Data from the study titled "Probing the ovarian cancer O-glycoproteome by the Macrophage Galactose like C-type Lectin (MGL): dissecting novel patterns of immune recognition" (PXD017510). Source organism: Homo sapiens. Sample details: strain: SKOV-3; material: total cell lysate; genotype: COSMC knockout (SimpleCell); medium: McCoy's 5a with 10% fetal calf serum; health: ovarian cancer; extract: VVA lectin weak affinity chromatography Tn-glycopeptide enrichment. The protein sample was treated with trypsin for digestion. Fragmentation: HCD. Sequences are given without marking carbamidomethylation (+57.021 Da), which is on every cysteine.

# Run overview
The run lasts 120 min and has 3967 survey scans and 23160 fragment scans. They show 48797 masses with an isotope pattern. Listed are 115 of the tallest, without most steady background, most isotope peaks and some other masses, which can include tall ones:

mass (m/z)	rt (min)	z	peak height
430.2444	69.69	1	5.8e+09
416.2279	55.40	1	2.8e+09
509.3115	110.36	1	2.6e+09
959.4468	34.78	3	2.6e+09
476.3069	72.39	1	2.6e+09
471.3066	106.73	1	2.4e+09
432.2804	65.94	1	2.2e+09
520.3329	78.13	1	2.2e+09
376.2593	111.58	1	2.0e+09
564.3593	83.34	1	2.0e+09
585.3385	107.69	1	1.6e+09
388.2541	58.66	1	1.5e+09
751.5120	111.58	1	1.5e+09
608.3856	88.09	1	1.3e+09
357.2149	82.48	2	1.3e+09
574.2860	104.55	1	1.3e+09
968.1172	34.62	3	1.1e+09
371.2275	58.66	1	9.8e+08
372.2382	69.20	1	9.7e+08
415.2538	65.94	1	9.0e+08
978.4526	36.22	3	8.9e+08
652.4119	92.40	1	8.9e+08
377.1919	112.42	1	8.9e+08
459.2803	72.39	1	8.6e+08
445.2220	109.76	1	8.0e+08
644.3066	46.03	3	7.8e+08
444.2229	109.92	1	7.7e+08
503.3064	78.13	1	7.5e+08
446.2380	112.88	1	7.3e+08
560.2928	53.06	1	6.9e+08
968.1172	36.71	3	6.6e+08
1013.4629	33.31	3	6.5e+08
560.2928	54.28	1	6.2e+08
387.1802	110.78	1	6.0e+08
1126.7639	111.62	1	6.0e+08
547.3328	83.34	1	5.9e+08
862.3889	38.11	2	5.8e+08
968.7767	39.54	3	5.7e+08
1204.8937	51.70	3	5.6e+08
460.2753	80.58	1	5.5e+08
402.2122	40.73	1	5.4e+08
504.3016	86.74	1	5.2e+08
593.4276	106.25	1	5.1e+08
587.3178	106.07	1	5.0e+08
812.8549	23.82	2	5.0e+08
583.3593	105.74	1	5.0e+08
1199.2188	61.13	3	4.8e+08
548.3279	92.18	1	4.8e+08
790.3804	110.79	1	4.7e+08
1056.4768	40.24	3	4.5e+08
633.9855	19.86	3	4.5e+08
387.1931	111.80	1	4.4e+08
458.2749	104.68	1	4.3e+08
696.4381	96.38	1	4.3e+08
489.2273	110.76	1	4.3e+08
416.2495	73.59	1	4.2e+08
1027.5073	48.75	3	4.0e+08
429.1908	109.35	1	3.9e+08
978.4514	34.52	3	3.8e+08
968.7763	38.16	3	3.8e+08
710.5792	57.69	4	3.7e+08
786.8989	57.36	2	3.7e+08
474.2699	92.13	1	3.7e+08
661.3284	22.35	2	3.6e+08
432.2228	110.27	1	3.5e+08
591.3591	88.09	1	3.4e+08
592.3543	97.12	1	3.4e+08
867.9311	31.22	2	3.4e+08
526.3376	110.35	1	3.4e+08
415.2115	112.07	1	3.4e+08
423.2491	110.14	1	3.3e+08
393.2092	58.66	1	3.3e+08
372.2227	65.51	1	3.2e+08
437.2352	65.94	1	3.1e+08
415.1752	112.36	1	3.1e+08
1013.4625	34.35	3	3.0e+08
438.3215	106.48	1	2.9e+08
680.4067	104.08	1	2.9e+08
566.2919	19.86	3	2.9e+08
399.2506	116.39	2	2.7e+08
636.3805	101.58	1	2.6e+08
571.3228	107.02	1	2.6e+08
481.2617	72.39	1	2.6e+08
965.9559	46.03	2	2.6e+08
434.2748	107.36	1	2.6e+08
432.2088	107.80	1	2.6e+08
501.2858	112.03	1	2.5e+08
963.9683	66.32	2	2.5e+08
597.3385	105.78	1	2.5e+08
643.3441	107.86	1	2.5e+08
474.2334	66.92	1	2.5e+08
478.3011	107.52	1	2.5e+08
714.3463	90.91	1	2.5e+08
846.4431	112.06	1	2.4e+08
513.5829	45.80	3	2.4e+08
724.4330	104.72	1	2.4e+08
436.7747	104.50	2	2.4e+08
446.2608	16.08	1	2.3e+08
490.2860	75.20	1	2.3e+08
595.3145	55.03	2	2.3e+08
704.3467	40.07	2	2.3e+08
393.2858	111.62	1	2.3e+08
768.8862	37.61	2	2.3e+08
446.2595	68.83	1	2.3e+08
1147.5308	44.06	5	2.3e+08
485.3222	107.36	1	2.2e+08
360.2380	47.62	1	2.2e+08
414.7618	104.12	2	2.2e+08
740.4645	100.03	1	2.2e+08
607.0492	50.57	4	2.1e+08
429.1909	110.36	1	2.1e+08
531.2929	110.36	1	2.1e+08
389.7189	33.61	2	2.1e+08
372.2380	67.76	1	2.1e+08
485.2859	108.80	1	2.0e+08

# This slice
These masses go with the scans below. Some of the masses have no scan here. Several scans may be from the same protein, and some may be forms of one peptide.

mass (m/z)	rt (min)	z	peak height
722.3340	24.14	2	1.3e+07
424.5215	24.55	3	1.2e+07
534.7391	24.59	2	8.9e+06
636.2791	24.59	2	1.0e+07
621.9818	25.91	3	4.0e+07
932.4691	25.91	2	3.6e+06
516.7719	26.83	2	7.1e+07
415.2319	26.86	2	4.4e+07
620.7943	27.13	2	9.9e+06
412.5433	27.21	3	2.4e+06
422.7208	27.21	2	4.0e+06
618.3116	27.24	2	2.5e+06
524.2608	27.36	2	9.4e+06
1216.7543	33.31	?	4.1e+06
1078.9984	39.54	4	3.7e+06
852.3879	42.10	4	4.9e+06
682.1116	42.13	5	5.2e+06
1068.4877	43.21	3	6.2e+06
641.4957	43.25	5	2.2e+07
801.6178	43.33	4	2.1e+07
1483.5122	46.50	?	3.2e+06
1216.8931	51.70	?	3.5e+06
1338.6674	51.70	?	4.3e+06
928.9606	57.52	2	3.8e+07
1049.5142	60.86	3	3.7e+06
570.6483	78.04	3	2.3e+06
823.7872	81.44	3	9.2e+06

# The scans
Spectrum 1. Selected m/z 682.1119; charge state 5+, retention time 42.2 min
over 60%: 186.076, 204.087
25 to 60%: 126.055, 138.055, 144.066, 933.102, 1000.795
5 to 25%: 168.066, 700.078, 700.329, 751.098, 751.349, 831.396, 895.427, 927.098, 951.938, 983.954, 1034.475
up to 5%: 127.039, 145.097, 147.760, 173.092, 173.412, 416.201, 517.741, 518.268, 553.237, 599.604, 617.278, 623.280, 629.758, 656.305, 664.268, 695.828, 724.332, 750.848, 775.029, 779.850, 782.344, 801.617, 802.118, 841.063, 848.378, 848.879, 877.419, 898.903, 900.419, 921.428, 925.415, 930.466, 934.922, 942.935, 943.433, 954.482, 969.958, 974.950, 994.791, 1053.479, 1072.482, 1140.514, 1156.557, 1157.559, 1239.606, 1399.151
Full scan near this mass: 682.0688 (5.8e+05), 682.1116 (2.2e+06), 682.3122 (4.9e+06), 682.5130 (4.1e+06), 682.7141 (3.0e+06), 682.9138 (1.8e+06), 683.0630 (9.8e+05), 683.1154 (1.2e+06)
Best candidate: no confident match

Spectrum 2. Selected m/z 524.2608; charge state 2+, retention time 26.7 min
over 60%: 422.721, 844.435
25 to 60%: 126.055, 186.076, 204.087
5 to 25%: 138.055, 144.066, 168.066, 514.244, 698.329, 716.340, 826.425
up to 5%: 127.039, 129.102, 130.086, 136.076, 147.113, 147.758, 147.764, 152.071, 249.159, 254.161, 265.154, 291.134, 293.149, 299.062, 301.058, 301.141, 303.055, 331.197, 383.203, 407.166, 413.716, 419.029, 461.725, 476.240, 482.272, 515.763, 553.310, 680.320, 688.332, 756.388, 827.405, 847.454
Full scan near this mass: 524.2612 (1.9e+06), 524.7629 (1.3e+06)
Best candidate: RPEMPS(O-HexNAc1)K, probability 90%
From: Receptor-type tyrosine-protein phosphatase gamma (PTPRG, P23470)
Fragment ions: Y0 = 844.435; Y0 2+ = 422.721; HexNAc = 204.087; HexNAc-H2O = 186.076; HexNAc fragment = 144.066; HexNAc fragment = 138.055; HexNAc-2H2O = 168.066; b4 = 514.244; b6 = 698.329; y1 = 147.113; b3 = 383.203; y1-H2O = 129.102; y3 = 331.197; y1-NH3 = 130.086; b2 = 254.161; y6 = 688.332; b6-H2O = 680.320

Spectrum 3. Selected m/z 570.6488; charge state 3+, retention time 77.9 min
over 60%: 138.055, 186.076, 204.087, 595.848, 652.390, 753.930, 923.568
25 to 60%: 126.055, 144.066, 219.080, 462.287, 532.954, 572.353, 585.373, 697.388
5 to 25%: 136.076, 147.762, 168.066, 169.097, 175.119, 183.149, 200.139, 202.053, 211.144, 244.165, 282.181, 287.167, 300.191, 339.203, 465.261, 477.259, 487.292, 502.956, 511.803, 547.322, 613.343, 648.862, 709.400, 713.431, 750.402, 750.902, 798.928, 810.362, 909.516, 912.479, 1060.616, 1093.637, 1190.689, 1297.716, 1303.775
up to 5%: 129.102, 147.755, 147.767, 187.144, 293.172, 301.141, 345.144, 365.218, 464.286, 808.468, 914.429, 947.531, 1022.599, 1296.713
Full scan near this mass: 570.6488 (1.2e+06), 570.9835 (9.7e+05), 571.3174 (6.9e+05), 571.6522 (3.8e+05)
Best candidate: LPALTVHVTQPK, carrying O-linked sugar of composition HexNAc2 (+406.159 Da) at an undetermined site, probability 90%
From: Prosaposin (PSAP, P07602)
Fragment ions: HexNAc = 204.087; HexNAc-H2O = 186.076; Y0 2+ = 652.390; y11 2+ = 595.848; HexNAc fragment = 138.055; Y1 2+ = 753.930; HexNAc fragment = 144.066; HexNAc-2H2O = 168.066; Y0 = 1303.775; y11 = 1190.689; a2 = 183.149; y10 2+ = 547.322; y2 = 244.165; b2 = 211.144; Y1 3+ = 502.956; y10 = 1093.637; b3 = 282.181; internal PA = 169.097; y6 = 709.400; y8 = 909.516; y9 2+ = 511.803; b10 = 1060.616; y1-H2O = 129.102; y7 = 808.468; y10 3+ = 365.218; y9 = 1022.599

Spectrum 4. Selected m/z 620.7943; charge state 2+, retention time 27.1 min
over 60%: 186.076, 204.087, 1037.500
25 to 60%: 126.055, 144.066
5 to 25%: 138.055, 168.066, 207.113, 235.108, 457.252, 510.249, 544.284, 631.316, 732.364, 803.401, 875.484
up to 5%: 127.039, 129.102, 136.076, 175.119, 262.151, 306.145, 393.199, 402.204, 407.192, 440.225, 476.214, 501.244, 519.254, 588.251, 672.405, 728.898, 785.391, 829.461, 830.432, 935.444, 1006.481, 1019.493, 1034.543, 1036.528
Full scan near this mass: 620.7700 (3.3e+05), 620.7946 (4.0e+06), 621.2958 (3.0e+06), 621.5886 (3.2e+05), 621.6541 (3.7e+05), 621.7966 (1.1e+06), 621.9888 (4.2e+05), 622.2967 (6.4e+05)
Best candidate: AYATSSPGQR with O-linked sugar of composition HexNAc1 (+203.079 Da); the site is not settled, probability 90%
From: Tumor necrosis factor receptor superfamily member 14 (TNFRSF14, Q92956)
Fragment ions: Y0 = 1037.500; HexNAc = 204.087; HexNAc-H2O = 186.076; HexNAc fragment = 144.066; HexNAc fragment = 138.055; HexNAc-2H2O = 168.066; a2 = 207.113; y8 = 803.401; b2 = 235.108; y7 = 732.364; y6 = 631.316; y4 = 457.252; y5 = 544.284; Y0 2+ = 519.254; b3 = 306.145; Y immonium = 136.076; y8-H2O 2+ = 393.199; b4 = 407.192; y8-H2O = 785.391; y4-NH3 = 440.225; b5-H2O = 476.214; y8 2+ = 402.204; y1 = 175.119

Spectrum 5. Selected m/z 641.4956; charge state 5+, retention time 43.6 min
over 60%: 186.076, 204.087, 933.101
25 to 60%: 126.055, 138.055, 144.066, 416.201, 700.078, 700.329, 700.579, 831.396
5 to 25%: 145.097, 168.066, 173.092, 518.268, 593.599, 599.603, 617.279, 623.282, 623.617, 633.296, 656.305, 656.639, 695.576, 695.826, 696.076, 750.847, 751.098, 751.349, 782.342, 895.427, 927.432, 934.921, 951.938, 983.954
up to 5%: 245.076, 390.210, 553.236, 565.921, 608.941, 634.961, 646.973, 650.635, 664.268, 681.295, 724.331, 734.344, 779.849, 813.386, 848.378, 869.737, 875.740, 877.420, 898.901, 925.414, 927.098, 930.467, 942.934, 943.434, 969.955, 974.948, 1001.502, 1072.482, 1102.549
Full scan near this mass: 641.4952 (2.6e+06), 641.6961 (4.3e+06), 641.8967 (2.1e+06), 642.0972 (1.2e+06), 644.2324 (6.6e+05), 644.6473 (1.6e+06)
Best candidate: TAEGGHQTIPGHEQDHTAVPTDQTGGR, carrying O-linked sugar of composition HexNAc2 (+406.159 Da) at an undetermined site, probability 90%
From: Receptor-type tyrosine-protein phosphatase gamma (PTPRG, P23470)
Fragment ions: HexNAc = 204.087; HexNAc-H2O = 186.076; Y0 3+ = 933.101; y8 = 831.396; Y0 4+ isotope = 700.329; HexNAc fragment = 144.066; Y0 4+ 2nd isotope = 700.579; HexNAc fragment = 138.055; y8 2+ = 416.201; Y0 4+ = 700.078; b19 2+ = 983.954; y18 2+ = 951.938; HexNAc-2H2O = 168.066; b19 3+ isotope = 656.639; Y1 4+ 2nd isotope = 751.349; b19 3+ = 656.305; Y1 4+ isotope = 751.098; b9 = 895.427; b18 3+ isotope = 623.617; y5 = 518.268; b18 3+ = 623.282; b2 = 173.092; a2 = 145.097; Y1 4+ = 750.847; y6 = 633.296; b8 = 782.342; b17 3+ = 599.603; b9-H2O = 877.420; y7 = 734.344; y9 = 930.467; y18-H2O 2+ isotope = 943.434; y10 = 1001.502; b16 2+ = 848.378; b18-H2O 2+ = 925.414; y25 3+ = 875.740; y4 = 390.210; b17 2+ = 898.901; y18-H2O 2+ = 942.934; b19-H2O 2+ = 974.948; b7 = 681.295; y18 3+ = 634.961; y11 = 1102.549; b6 = 553.236; b7-NH3 = 664.268; y8-H2O = 813.386; b15 2+ = 779.849; b16 3+ = 565.921

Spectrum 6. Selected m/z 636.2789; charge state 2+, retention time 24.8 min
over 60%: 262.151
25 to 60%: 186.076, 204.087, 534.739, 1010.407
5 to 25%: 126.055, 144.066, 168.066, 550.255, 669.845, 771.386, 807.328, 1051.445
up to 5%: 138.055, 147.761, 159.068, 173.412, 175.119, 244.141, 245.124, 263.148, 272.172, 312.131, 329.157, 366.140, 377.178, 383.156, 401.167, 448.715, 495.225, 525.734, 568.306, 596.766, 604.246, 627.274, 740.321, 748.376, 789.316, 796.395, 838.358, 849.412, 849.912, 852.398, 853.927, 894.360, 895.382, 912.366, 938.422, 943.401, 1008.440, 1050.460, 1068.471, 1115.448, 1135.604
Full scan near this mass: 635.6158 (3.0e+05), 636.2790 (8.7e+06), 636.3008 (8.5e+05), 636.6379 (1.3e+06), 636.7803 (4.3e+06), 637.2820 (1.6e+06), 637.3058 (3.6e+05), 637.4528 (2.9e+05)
Best candidate: GDRFS(hexnac)EDSR, probability 85%; else something else, probability 15%
From: Receptor-type tyrosine-protein phosphatase gamma (PTPRG, P23470)
Fragment ions: y2 = 262.151; b7 = 1010.407; y7 2+ = 550.255; y1 = 175.119; prec-H2O 2+ = 627.274; b3 = 329.157; y3 = 377.178; y2-NH3 = 245.124; y6 = 943.401; b6 = 895.382; b3-NH3 = 312.131; y2-H2O = 244.141

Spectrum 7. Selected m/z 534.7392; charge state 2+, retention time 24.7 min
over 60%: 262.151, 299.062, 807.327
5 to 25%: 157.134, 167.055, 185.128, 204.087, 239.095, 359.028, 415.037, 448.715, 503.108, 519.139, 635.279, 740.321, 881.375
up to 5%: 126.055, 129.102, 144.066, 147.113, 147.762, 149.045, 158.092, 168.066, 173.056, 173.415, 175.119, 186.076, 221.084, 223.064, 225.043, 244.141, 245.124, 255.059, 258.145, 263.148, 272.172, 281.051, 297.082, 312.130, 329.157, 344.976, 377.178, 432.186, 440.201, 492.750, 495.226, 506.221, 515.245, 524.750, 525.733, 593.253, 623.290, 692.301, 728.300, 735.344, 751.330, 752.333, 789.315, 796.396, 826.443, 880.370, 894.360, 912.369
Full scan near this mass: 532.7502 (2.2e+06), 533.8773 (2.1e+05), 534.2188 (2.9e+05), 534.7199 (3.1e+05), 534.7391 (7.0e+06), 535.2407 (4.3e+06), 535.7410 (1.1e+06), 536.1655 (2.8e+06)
Relative to scan 6, this peptide measures about 203.08 Da lighter. The peaks in common include that scan's b3, y1, y2 and y3. Moved by the same mass, divided by the ion's charge: scan 6's b6 to 692.301, b7 to 807.327, y6 to 740.321, y7 2+ to 448.715.
Best candidate: GDRFSEDSR, probability 99%
From: Receptor-type tyrosine-protein phosphatase gamma (PTPRG, P23470)
Fragment ions: y2 = 262.151; b7 = 807.327; y7 2+ = 448.715; y6 = 740.321; y5 = 593.253; y1 = 175.119; b6 = 692.301; prec-H2O 2+ = 525.733; y2-NH3 = 245.124; b3 = 329.157; b3-NH3 = 312.130; y1-NH3 = 158.092; y3 = 377.178; b8 = 894.360; b2 = 173.056; y7-NH3 2+ = 440.201; b7-H2O = 789.315; y2-H2O = 244.141; y4 = 506.221

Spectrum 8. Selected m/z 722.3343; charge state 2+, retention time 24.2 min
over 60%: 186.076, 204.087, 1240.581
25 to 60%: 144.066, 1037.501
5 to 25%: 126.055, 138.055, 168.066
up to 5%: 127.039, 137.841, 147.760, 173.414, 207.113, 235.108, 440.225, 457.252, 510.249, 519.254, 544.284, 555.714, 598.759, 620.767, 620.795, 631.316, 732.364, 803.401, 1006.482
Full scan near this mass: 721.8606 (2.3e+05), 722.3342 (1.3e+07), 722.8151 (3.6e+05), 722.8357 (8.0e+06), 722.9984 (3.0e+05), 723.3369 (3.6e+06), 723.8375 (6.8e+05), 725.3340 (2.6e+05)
Best candidate: AYATSSPGQR plus O-linked sugar of composition HexNAc2 (+406.159 Da), site not determined, probability 90%
From: Tumor necrosis factor receptor superfamily member 14 (TNFRSF14, Q92956)
Fragment ions: HexNAc = 204.087; Y1 = 1240.581; HexNAc-H2O = 186.076; Y0 = 1037.501; HexNAc fragment = 144.066; HexNAc fragment = 138.055; HexNAc-2H2O = 168.066; Y0 2+ = 519.254; b2 = 235.108; a2 = 207.113; y8 = 803.401; y4 = 457.252; y7 = 732.364; y4-NH3 = 440.225; y5 = 544.284; y6 = 631.316; Y1 2+ = 620.795

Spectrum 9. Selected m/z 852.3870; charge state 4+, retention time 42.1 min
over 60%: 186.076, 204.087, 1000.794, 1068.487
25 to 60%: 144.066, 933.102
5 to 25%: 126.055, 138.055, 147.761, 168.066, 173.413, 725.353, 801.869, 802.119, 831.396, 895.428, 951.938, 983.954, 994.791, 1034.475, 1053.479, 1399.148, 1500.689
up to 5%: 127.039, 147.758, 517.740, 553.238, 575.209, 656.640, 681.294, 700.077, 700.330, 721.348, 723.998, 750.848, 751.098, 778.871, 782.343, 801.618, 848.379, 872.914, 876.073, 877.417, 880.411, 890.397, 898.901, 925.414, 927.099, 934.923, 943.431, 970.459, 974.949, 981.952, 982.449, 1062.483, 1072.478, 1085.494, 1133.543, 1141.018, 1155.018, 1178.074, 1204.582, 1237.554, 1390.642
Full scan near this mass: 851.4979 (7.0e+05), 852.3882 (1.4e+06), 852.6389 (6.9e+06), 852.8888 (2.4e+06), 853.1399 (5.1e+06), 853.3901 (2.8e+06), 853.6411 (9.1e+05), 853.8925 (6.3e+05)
Best candidate: no peptide assigned

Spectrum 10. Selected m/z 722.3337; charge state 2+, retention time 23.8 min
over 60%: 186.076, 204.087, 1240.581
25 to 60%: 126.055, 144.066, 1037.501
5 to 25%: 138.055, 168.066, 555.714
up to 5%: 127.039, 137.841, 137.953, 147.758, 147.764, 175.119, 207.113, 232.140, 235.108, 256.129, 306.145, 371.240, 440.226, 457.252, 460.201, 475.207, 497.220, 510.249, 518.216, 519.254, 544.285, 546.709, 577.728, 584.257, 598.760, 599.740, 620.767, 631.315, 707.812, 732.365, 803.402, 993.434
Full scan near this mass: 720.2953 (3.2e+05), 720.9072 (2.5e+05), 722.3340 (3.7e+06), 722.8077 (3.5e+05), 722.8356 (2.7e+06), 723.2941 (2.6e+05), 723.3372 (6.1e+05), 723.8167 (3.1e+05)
Best candidate: AYATSSPGQR plus O-linked sugar of composition HexNAc2 (+406.159 Da), site not determined, probability 90%
From: Tumor necrosis factor receptor superfamily member 14 (TNFRSF14, Q92956)
Fragment ions: HexNAc = 204.087; HexNAc-H2O = 186.076; Y1 = 1240.581; Y0 = 1037.501; HexNAc fragment = 144.066; HexNAc fragment = 138.055; HexNAc-2H2O = 168.066; Y0 2+ = 519.254; y8 = 803.402; y4 = 457.252; a2 = 207.113; b2 = 235.108; y7 = 732.365; y6 = 631.315; y5 = 544.285; y4-NH3 = 440.226; b3 = 306.145; y1 = 175.119

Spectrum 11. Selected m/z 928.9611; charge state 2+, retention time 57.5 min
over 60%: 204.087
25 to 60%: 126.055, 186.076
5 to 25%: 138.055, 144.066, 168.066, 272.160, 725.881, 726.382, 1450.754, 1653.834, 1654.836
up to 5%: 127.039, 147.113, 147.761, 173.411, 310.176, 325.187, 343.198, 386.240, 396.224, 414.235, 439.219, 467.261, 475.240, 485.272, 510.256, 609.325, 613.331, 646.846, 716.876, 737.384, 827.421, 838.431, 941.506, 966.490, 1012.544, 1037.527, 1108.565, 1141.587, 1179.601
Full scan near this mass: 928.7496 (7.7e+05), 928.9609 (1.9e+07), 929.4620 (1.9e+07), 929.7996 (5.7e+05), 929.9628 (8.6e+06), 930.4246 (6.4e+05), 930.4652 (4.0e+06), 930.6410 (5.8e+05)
Best candidate: SALAAAQTQVAEYK + O-linked sugar of composition HexNAc2 (+406.159 Da) (site open), probability 90%
From: Golgi integral membrane protein 4 (GOLIM4, O00461)
Fragment ions: HexNAc = 204.087; HexNAc-H2O = 186.076; Y0 = 1450.754; HexNAc fragment = 144.066; HexNAc fragment = 138.055; Y1 isotope = 1654.836; Y1 = 1653.834; HexNAc-2H2O = 168.066; b3 = 272.160; Y0 2+ isotope = 726.382; Y0 2+ = 725.881; y9 = 1037.527; b5 = 414.235; b4 = 343.198; y2 = 310.176; y8 = 966.490; y10 = 1108.565; y7 = 838.431; Y1 2+ = 827.421; y4 = 510.256; b6 = 485.272; y3 = 439.219; y11 = 1179.601; y6 = 737.384; b5-H2O = 396.224; y5 = 609.325; b10 = 941.506; y12 2+ = 646.846; b7 = 613.331; b4-H2O = 325.187; b11 = 1012.544; a5 = 386.240; y8-NH3 2+ = 475.240; y1 = 147.113; b6-H2O = 467.261; b12 = 1141.587

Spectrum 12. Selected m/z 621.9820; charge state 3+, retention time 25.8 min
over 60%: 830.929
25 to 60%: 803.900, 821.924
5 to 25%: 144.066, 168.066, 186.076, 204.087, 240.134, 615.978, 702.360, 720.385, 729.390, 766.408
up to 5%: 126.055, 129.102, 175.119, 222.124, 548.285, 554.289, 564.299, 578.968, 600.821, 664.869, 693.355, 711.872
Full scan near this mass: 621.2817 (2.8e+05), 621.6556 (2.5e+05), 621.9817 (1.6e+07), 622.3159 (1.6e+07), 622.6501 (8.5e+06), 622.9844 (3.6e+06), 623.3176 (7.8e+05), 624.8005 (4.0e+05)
Best candidate: EKPT(hexnac)REVQEVS(hexnac)R, probability 35%; else something else, probability 65%
From: Golgi integral membrane protein 4 (GOLIM4, O00461), if the peptide is right
Fragment ions: y10 2+ = 803.900; prec-H2O 3+ = 615.978; b2-H2O = 240.134; y11 3+ = 578.968; y1 = 175.119; y3 = 564.299; y4 = 693.355

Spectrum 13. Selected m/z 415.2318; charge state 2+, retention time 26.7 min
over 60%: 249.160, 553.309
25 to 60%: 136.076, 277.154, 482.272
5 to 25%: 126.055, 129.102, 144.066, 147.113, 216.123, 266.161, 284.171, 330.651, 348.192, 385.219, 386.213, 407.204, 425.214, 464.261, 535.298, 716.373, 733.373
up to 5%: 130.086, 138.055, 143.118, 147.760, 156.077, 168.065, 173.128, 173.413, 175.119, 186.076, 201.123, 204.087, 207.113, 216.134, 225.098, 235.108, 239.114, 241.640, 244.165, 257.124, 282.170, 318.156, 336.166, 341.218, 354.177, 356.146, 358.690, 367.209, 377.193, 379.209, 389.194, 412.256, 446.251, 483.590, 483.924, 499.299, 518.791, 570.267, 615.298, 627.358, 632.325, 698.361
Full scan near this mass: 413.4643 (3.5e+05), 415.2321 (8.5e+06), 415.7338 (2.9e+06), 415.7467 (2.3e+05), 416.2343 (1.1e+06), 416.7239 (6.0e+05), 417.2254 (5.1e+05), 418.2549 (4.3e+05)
Best candidate: LYAPTHK, probability 99%
From: Golgi integral membrane protein 4 (GOLIM4, O00461)
Fragment ions: a2 = 249.160; y5 = 553.309; b2 = 277.154; y4 = 482.272; Y immonium = 136.076; y6 = 716.373; y2 = 284.171; y5-H2O = 535.298; y2-H2O = 266.161; y3 = 385.219; y1-H2O = 129.102; y4-H2O = 464.261; internal APTH = 407.204; y1 = 147.113; b3 = 348.192; internal TH = 239.114; internal PTH = 336.166; internal YA-CO = 207.113; y1-NH3 = 130.086; y3-H2O = 367.209; y6 2+ = 358.690; y4 2+ = 241.640; internal PTH-H2O = 318.156; internal YA = 235.108; y6-H2O = 698.361

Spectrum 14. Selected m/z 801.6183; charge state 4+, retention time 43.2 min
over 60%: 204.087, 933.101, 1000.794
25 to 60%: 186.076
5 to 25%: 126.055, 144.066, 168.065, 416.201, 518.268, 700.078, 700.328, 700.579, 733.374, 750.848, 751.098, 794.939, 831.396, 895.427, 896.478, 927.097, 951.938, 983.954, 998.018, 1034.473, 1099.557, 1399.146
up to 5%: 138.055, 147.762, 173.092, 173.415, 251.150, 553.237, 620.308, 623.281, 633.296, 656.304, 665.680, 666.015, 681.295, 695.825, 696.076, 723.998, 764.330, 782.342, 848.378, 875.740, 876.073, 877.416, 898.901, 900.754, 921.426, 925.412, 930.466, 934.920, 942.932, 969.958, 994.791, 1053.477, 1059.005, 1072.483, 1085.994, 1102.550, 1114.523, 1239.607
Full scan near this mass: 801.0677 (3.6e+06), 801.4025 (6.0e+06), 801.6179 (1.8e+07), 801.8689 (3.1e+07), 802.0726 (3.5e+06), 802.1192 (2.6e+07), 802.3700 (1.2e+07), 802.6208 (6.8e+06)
Best candidate: TAEGGHQTIPGHEQDHT(hexnac)AVPT(hexnac)DQTGGR, probability 25%; else T(hexnac)AEGGHQT(hexnac)IPGHEQDHTAVPTDQTGGR, probability 5%; else something else, probability 70%
Localization is not certain.
From: Receptor-type tyrosine-protein phosphatase gamma (PTPRG, P23470), if the peptide is right
Fragment ions, taking the likeliest candidate: b9 = 895.427; y5 = 518.268; y8 = 1034.473; b9-H2O = 877.416; b7 = 681.295; b6 = 553.237; b16 2+ = 848.378; b19 3+ = 723.998; b8 = 782.342; b8-H2O = 764.330; b2 = 173.092; y6 = 633.296

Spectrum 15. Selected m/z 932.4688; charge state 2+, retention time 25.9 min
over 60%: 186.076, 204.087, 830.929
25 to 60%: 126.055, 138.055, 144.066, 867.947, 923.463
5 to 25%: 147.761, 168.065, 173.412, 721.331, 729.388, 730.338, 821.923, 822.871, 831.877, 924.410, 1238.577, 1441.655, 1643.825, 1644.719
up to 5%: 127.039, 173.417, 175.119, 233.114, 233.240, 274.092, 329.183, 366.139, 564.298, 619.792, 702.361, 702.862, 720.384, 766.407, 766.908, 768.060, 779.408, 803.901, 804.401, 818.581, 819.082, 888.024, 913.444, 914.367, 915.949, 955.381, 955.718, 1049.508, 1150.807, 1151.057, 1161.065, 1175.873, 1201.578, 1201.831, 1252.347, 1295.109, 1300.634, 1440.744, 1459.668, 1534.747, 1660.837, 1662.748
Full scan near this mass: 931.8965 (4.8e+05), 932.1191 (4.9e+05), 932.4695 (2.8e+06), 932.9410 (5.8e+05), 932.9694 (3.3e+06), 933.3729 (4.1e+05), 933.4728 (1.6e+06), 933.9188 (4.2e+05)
Best candidate: EKPT(hexnac)REVQEVS(hexnac)R, probability 35%; else something else, probability 65%
From: Golgi integral membrane protein 4 (GOLIM4, O00461), if the peptide is right
Fragment ions: prec-H2O 2+ = 923.463; y11 2+ = 867.947; y10 2+ isotope = 804.401; y1 = 175.119; y3 = 564.298; y10 2+ = 803.901; b9 = 1300.634; y7 = 1049.508

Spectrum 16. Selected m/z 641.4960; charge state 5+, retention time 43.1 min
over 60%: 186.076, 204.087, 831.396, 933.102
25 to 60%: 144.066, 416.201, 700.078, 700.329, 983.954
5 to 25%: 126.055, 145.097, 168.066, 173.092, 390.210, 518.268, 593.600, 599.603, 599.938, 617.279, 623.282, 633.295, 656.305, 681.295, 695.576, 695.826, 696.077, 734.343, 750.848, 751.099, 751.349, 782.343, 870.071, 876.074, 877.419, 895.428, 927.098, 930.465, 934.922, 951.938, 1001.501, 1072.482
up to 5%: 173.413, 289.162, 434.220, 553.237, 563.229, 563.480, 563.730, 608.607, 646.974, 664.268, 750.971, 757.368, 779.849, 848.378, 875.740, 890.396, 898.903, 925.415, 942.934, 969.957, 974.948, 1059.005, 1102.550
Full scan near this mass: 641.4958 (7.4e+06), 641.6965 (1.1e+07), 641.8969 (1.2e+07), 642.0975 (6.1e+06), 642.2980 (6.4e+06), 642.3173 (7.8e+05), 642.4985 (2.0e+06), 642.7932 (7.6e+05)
Best candidate: unassigned

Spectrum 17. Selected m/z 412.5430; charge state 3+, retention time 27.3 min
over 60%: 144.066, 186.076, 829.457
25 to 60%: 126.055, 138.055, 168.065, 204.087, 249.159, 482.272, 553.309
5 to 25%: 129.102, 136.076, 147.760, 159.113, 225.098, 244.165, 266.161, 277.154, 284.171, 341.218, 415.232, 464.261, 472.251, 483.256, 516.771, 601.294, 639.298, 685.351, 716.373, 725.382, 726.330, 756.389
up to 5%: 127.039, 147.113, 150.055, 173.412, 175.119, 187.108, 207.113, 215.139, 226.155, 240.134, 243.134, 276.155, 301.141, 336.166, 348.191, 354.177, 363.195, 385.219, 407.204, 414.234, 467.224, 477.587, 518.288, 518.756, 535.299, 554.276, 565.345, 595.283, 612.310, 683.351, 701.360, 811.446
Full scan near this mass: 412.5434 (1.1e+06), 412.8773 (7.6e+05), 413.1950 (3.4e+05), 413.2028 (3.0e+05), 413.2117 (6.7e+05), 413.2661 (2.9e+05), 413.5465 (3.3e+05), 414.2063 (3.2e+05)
Best candidate: LYAPT(O-HexNAc2)HK, probability 90%
From: Golgi integral membrane protein 4 (GOLIM4, O00461)
Fragment ions: Y0 = 829.457; HexNAc-H2O = 186.076; HexNAc fragment = 144.066; HexNAc = 204.087; HexNAc fragment = 138.055; a2 = 249.159; y4 = 482.272; y5 = 553.309; HexNAc-2H2O = 168.065; b2 = 277.154; y1-H2O = 129.102; Y1 2+ = 516.771; Y immonium = 136.076; y2 = 284.171; Y0 2+ = 415.232; y6 = 716.373; y4-H2O = 464.261; y2-H2O = 266.161; b3 = 348.191; y5-H2O = 535.299; y1 = 147.113; b6 = 683.351; y3 = 385.219; internal PTH = 336.166; internal APTH = 407.204

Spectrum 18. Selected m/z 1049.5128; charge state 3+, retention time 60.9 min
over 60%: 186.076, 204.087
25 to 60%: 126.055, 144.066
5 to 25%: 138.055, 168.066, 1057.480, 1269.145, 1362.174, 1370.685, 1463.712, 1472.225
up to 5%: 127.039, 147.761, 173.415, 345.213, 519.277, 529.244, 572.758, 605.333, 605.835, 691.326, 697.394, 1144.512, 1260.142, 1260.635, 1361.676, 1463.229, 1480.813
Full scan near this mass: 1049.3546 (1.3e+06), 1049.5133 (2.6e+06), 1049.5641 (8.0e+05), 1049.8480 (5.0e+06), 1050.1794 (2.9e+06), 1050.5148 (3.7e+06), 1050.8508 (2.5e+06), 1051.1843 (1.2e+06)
Best candidate: none found

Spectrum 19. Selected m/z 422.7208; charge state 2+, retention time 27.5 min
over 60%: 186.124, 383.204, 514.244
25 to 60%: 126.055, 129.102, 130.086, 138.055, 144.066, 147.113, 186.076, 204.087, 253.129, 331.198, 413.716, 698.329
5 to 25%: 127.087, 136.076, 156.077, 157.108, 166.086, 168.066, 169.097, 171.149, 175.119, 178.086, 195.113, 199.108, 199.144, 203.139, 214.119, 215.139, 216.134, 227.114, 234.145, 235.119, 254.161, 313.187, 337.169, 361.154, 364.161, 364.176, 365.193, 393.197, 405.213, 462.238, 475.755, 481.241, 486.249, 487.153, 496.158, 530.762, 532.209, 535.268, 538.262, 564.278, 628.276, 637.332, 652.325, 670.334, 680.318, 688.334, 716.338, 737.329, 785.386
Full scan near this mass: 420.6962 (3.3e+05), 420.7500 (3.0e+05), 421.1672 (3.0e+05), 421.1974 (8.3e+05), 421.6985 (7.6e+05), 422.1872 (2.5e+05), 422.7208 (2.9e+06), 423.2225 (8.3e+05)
Best candidate: RPEMPSK, probability 99%
From: Receptor-type tyrosine-protein phosphatase gamma (PTPRG, P23470)
Fragment ions: b4 = 514.244; b3 = 383.204; y1 = 147.113; y1-H2O = 129.102; b6 = 698.329; y1-NH3 = 130.086; prec-H2O 2+ = 413.716; y3 = 331.198; a4 = 486.249; a6 = 670.334; b2 = 254.161; y2 = 234.145; y4 = 462.238; b6-H2O = 680.318; y3-H2O = 313.187; y6 = 688.334; b3-H2O = 365.193; y2-H2O = 216.134

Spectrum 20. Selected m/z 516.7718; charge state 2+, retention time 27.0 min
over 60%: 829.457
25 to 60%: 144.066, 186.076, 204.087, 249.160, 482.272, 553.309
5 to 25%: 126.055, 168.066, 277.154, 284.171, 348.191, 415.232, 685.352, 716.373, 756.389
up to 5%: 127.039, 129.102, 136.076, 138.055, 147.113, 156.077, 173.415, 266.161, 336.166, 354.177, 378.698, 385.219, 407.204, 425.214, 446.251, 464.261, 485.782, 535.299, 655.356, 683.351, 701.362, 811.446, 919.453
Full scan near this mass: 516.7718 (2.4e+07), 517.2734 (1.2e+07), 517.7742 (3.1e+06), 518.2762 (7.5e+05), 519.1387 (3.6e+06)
Best candidate: unassigned

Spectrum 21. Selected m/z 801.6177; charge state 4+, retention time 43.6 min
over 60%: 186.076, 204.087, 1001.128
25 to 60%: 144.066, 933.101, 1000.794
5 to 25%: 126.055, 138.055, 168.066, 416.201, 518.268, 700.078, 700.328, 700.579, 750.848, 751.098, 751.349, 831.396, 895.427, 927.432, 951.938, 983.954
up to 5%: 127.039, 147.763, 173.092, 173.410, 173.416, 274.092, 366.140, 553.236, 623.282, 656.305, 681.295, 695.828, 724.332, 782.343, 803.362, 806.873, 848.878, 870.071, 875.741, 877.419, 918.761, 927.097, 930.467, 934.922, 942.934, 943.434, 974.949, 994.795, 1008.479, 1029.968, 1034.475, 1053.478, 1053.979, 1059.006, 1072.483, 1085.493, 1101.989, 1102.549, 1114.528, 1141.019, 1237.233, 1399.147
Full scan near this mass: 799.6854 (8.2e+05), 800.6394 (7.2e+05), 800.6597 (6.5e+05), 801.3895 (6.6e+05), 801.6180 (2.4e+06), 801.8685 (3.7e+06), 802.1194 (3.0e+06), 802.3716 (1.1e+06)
Best candidate: unidentified

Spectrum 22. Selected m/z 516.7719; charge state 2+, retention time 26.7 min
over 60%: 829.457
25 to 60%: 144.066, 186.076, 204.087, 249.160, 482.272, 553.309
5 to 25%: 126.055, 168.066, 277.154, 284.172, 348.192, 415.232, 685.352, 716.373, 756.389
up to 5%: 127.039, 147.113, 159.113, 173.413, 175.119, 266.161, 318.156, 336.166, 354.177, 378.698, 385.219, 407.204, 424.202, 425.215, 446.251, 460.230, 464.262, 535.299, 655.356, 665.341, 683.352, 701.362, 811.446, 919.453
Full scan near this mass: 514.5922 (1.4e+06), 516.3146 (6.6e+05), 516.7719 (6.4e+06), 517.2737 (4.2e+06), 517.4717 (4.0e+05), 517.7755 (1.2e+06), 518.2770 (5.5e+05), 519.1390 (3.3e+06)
Best candidate: no reliable match

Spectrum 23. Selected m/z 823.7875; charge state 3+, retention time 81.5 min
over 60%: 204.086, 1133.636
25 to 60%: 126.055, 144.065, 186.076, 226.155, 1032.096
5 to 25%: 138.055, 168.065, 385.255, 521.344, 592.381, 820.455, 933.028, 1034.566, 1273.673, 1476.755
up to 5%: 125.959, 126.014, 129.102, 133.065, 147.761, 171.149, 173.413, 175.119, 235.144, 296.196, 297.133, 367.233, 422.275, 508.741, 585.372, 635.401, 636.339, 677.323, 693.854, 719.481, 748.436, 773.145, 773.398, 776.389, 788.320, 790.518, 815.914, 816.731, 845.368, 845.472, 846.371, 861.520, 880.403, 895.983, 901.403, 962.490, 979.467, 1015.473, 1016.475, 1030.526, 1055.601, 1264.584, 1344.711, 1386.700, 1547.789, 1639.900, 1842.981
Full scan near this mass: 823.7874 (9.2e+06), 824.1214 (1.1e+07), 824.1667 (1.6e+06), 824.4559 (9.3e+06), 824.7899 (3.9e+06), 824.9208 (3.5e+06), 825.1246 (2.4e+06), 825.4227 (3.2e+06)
Best candidate: VVPKPVVAPTLSVVQTEGSR with O-linked sugar of composition HexNAc2 (+406.159 Da) (unlocalised), probability 90%
From: Semaphorin-4D (SEMA4D, Q92854)
Fragment ions: HexNAc = 204.086; Y1 2+ = 1133.636; HexNAc-H2O = 186.076; Y0 2+ = 1032.096; internal PK = 226.155; HexNAc fragment = 144.065; HexNAc fragment = 138.055; y18 2+ = 933.028; HexNAc-2H2O = 168.065; internal PKPVVA = 592.381; b5 = 521.344; y12 = 1273.673; y16 2+ = 820.455; y16 = 1639.900; b8 = 790.518; internal PVVA = 367.233; y13 = 1344.711; b3 = 296.196; y7 = 776.389; a2 = 171.149; y6 = 677.323; b7 = 719.481; y9 = 962.490; internal VPKP = 422.275; b13-H2O 2+ = 635.401; y1 = 175.119

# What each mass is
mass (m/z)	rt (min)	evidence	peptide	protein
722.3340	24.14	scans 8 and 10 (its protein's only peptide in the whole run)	AYATSSPGQR plus O-linked sugar of composition HexNAc2 (+406.159 Da), site not determined	TNFRSF14 (rests on one peptide)
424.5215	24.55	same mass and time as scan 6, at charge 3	GDRFS(hexnac)EDSR	PTPRG
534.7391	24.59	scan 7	GDRFSEDSR	PTPRG
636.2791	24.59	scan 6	GDRFS(hexnac)EDSR	PTPRG
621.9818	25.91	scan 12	EKPT(hexnac)REVQEVS(hexnac)R (only a guess)	GOLIM4, if the peptide is right
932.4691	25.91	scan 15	EKPT(hexnac)REVQEVS(hexnac)R (only a guess)	GOLIM4, if the peptide is right
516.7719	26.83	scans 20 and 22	unassigned	-
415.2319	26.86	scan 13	LYAPTHK	GOLIM4
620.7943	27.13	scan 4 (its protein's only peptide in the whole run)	AYATSSPGQR, carrying O-linked sugar of composition HexNAc1 (+203.079 Da) at an undetermined site	TNFRSF14 (rests on one peptide)
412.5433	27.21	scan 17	LYAPT(O-HexNAc2)HK	GOLIM4
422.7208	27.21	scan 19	RPEMPSK	PTPRG
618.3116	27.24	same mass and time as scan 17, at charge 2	LYAPT(O-HexNAc2)HK	GOLIM4
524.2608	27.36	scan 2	RPEMPS(O-HexNAc1)K	PTPRG
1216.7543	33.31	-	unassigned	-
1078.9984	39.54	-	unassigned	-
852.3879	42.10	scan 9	unassigned	-
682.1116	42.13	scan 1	unassigned	-
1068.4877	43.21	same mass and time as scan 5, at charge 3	TAEGGHQTIPGHEQDHTAVPTDQTGGR plus O-linked sugar of composition HexNAc2 (+406.159 Da), site not determined	PTPRG
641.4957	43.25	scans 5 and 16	TAEGGHQTIPGHEQDHTAVPTDQTGGR with O-linked sugar of composition HexNAc2 (+406.159 Da); the site is not settled	PTPRG
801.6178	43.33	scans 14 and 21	TAEGGHQTIPGHEQDHT(hexnac)AVPT(hexnac)DQTGGR (only a guess)	PTPRG, if the peptide is right
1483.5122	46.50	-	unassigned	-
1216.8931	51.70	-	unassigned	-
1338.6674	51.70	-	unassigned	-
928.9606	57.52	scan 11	SALAAAQTQVAEYK + O-linked sugar of composition HexNAc2 (+406.159 Da) (site open)	GOLIM4
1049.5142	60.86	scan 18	unassigned	-
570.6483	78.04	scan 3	LPALTVHVTQPK + O-linked sugar of composition HexNAc2 (+406.159 Da) (site open)	PSAP
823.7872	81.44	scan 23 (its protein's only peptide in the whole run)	VVPKPVVAPTLSVVQTEGSR and O-linked sugar of composition HexNAc2 (+406.159 Da), position not fixed by the fragments	SEMA4D (rests on one peptide)

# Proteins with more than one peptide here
- Scans 2, 5, 6, 7 and 19: 3 peptides of Receptor-type tyrosine-protein phosphatase gamma (PTPRG, P23470). These scans cover residues 633-659, 692-698 and 704-712 of its 1445 residues. Scan 14 may belong here too.
- Scans 11, 13 and 17: 2 peptides of Golgi integral membrane protein 4 (GOLIM4, O00461). These scans cover residues 222-235 and 304-310 of its 696 residues. Scans 12 and 15 may belong here too.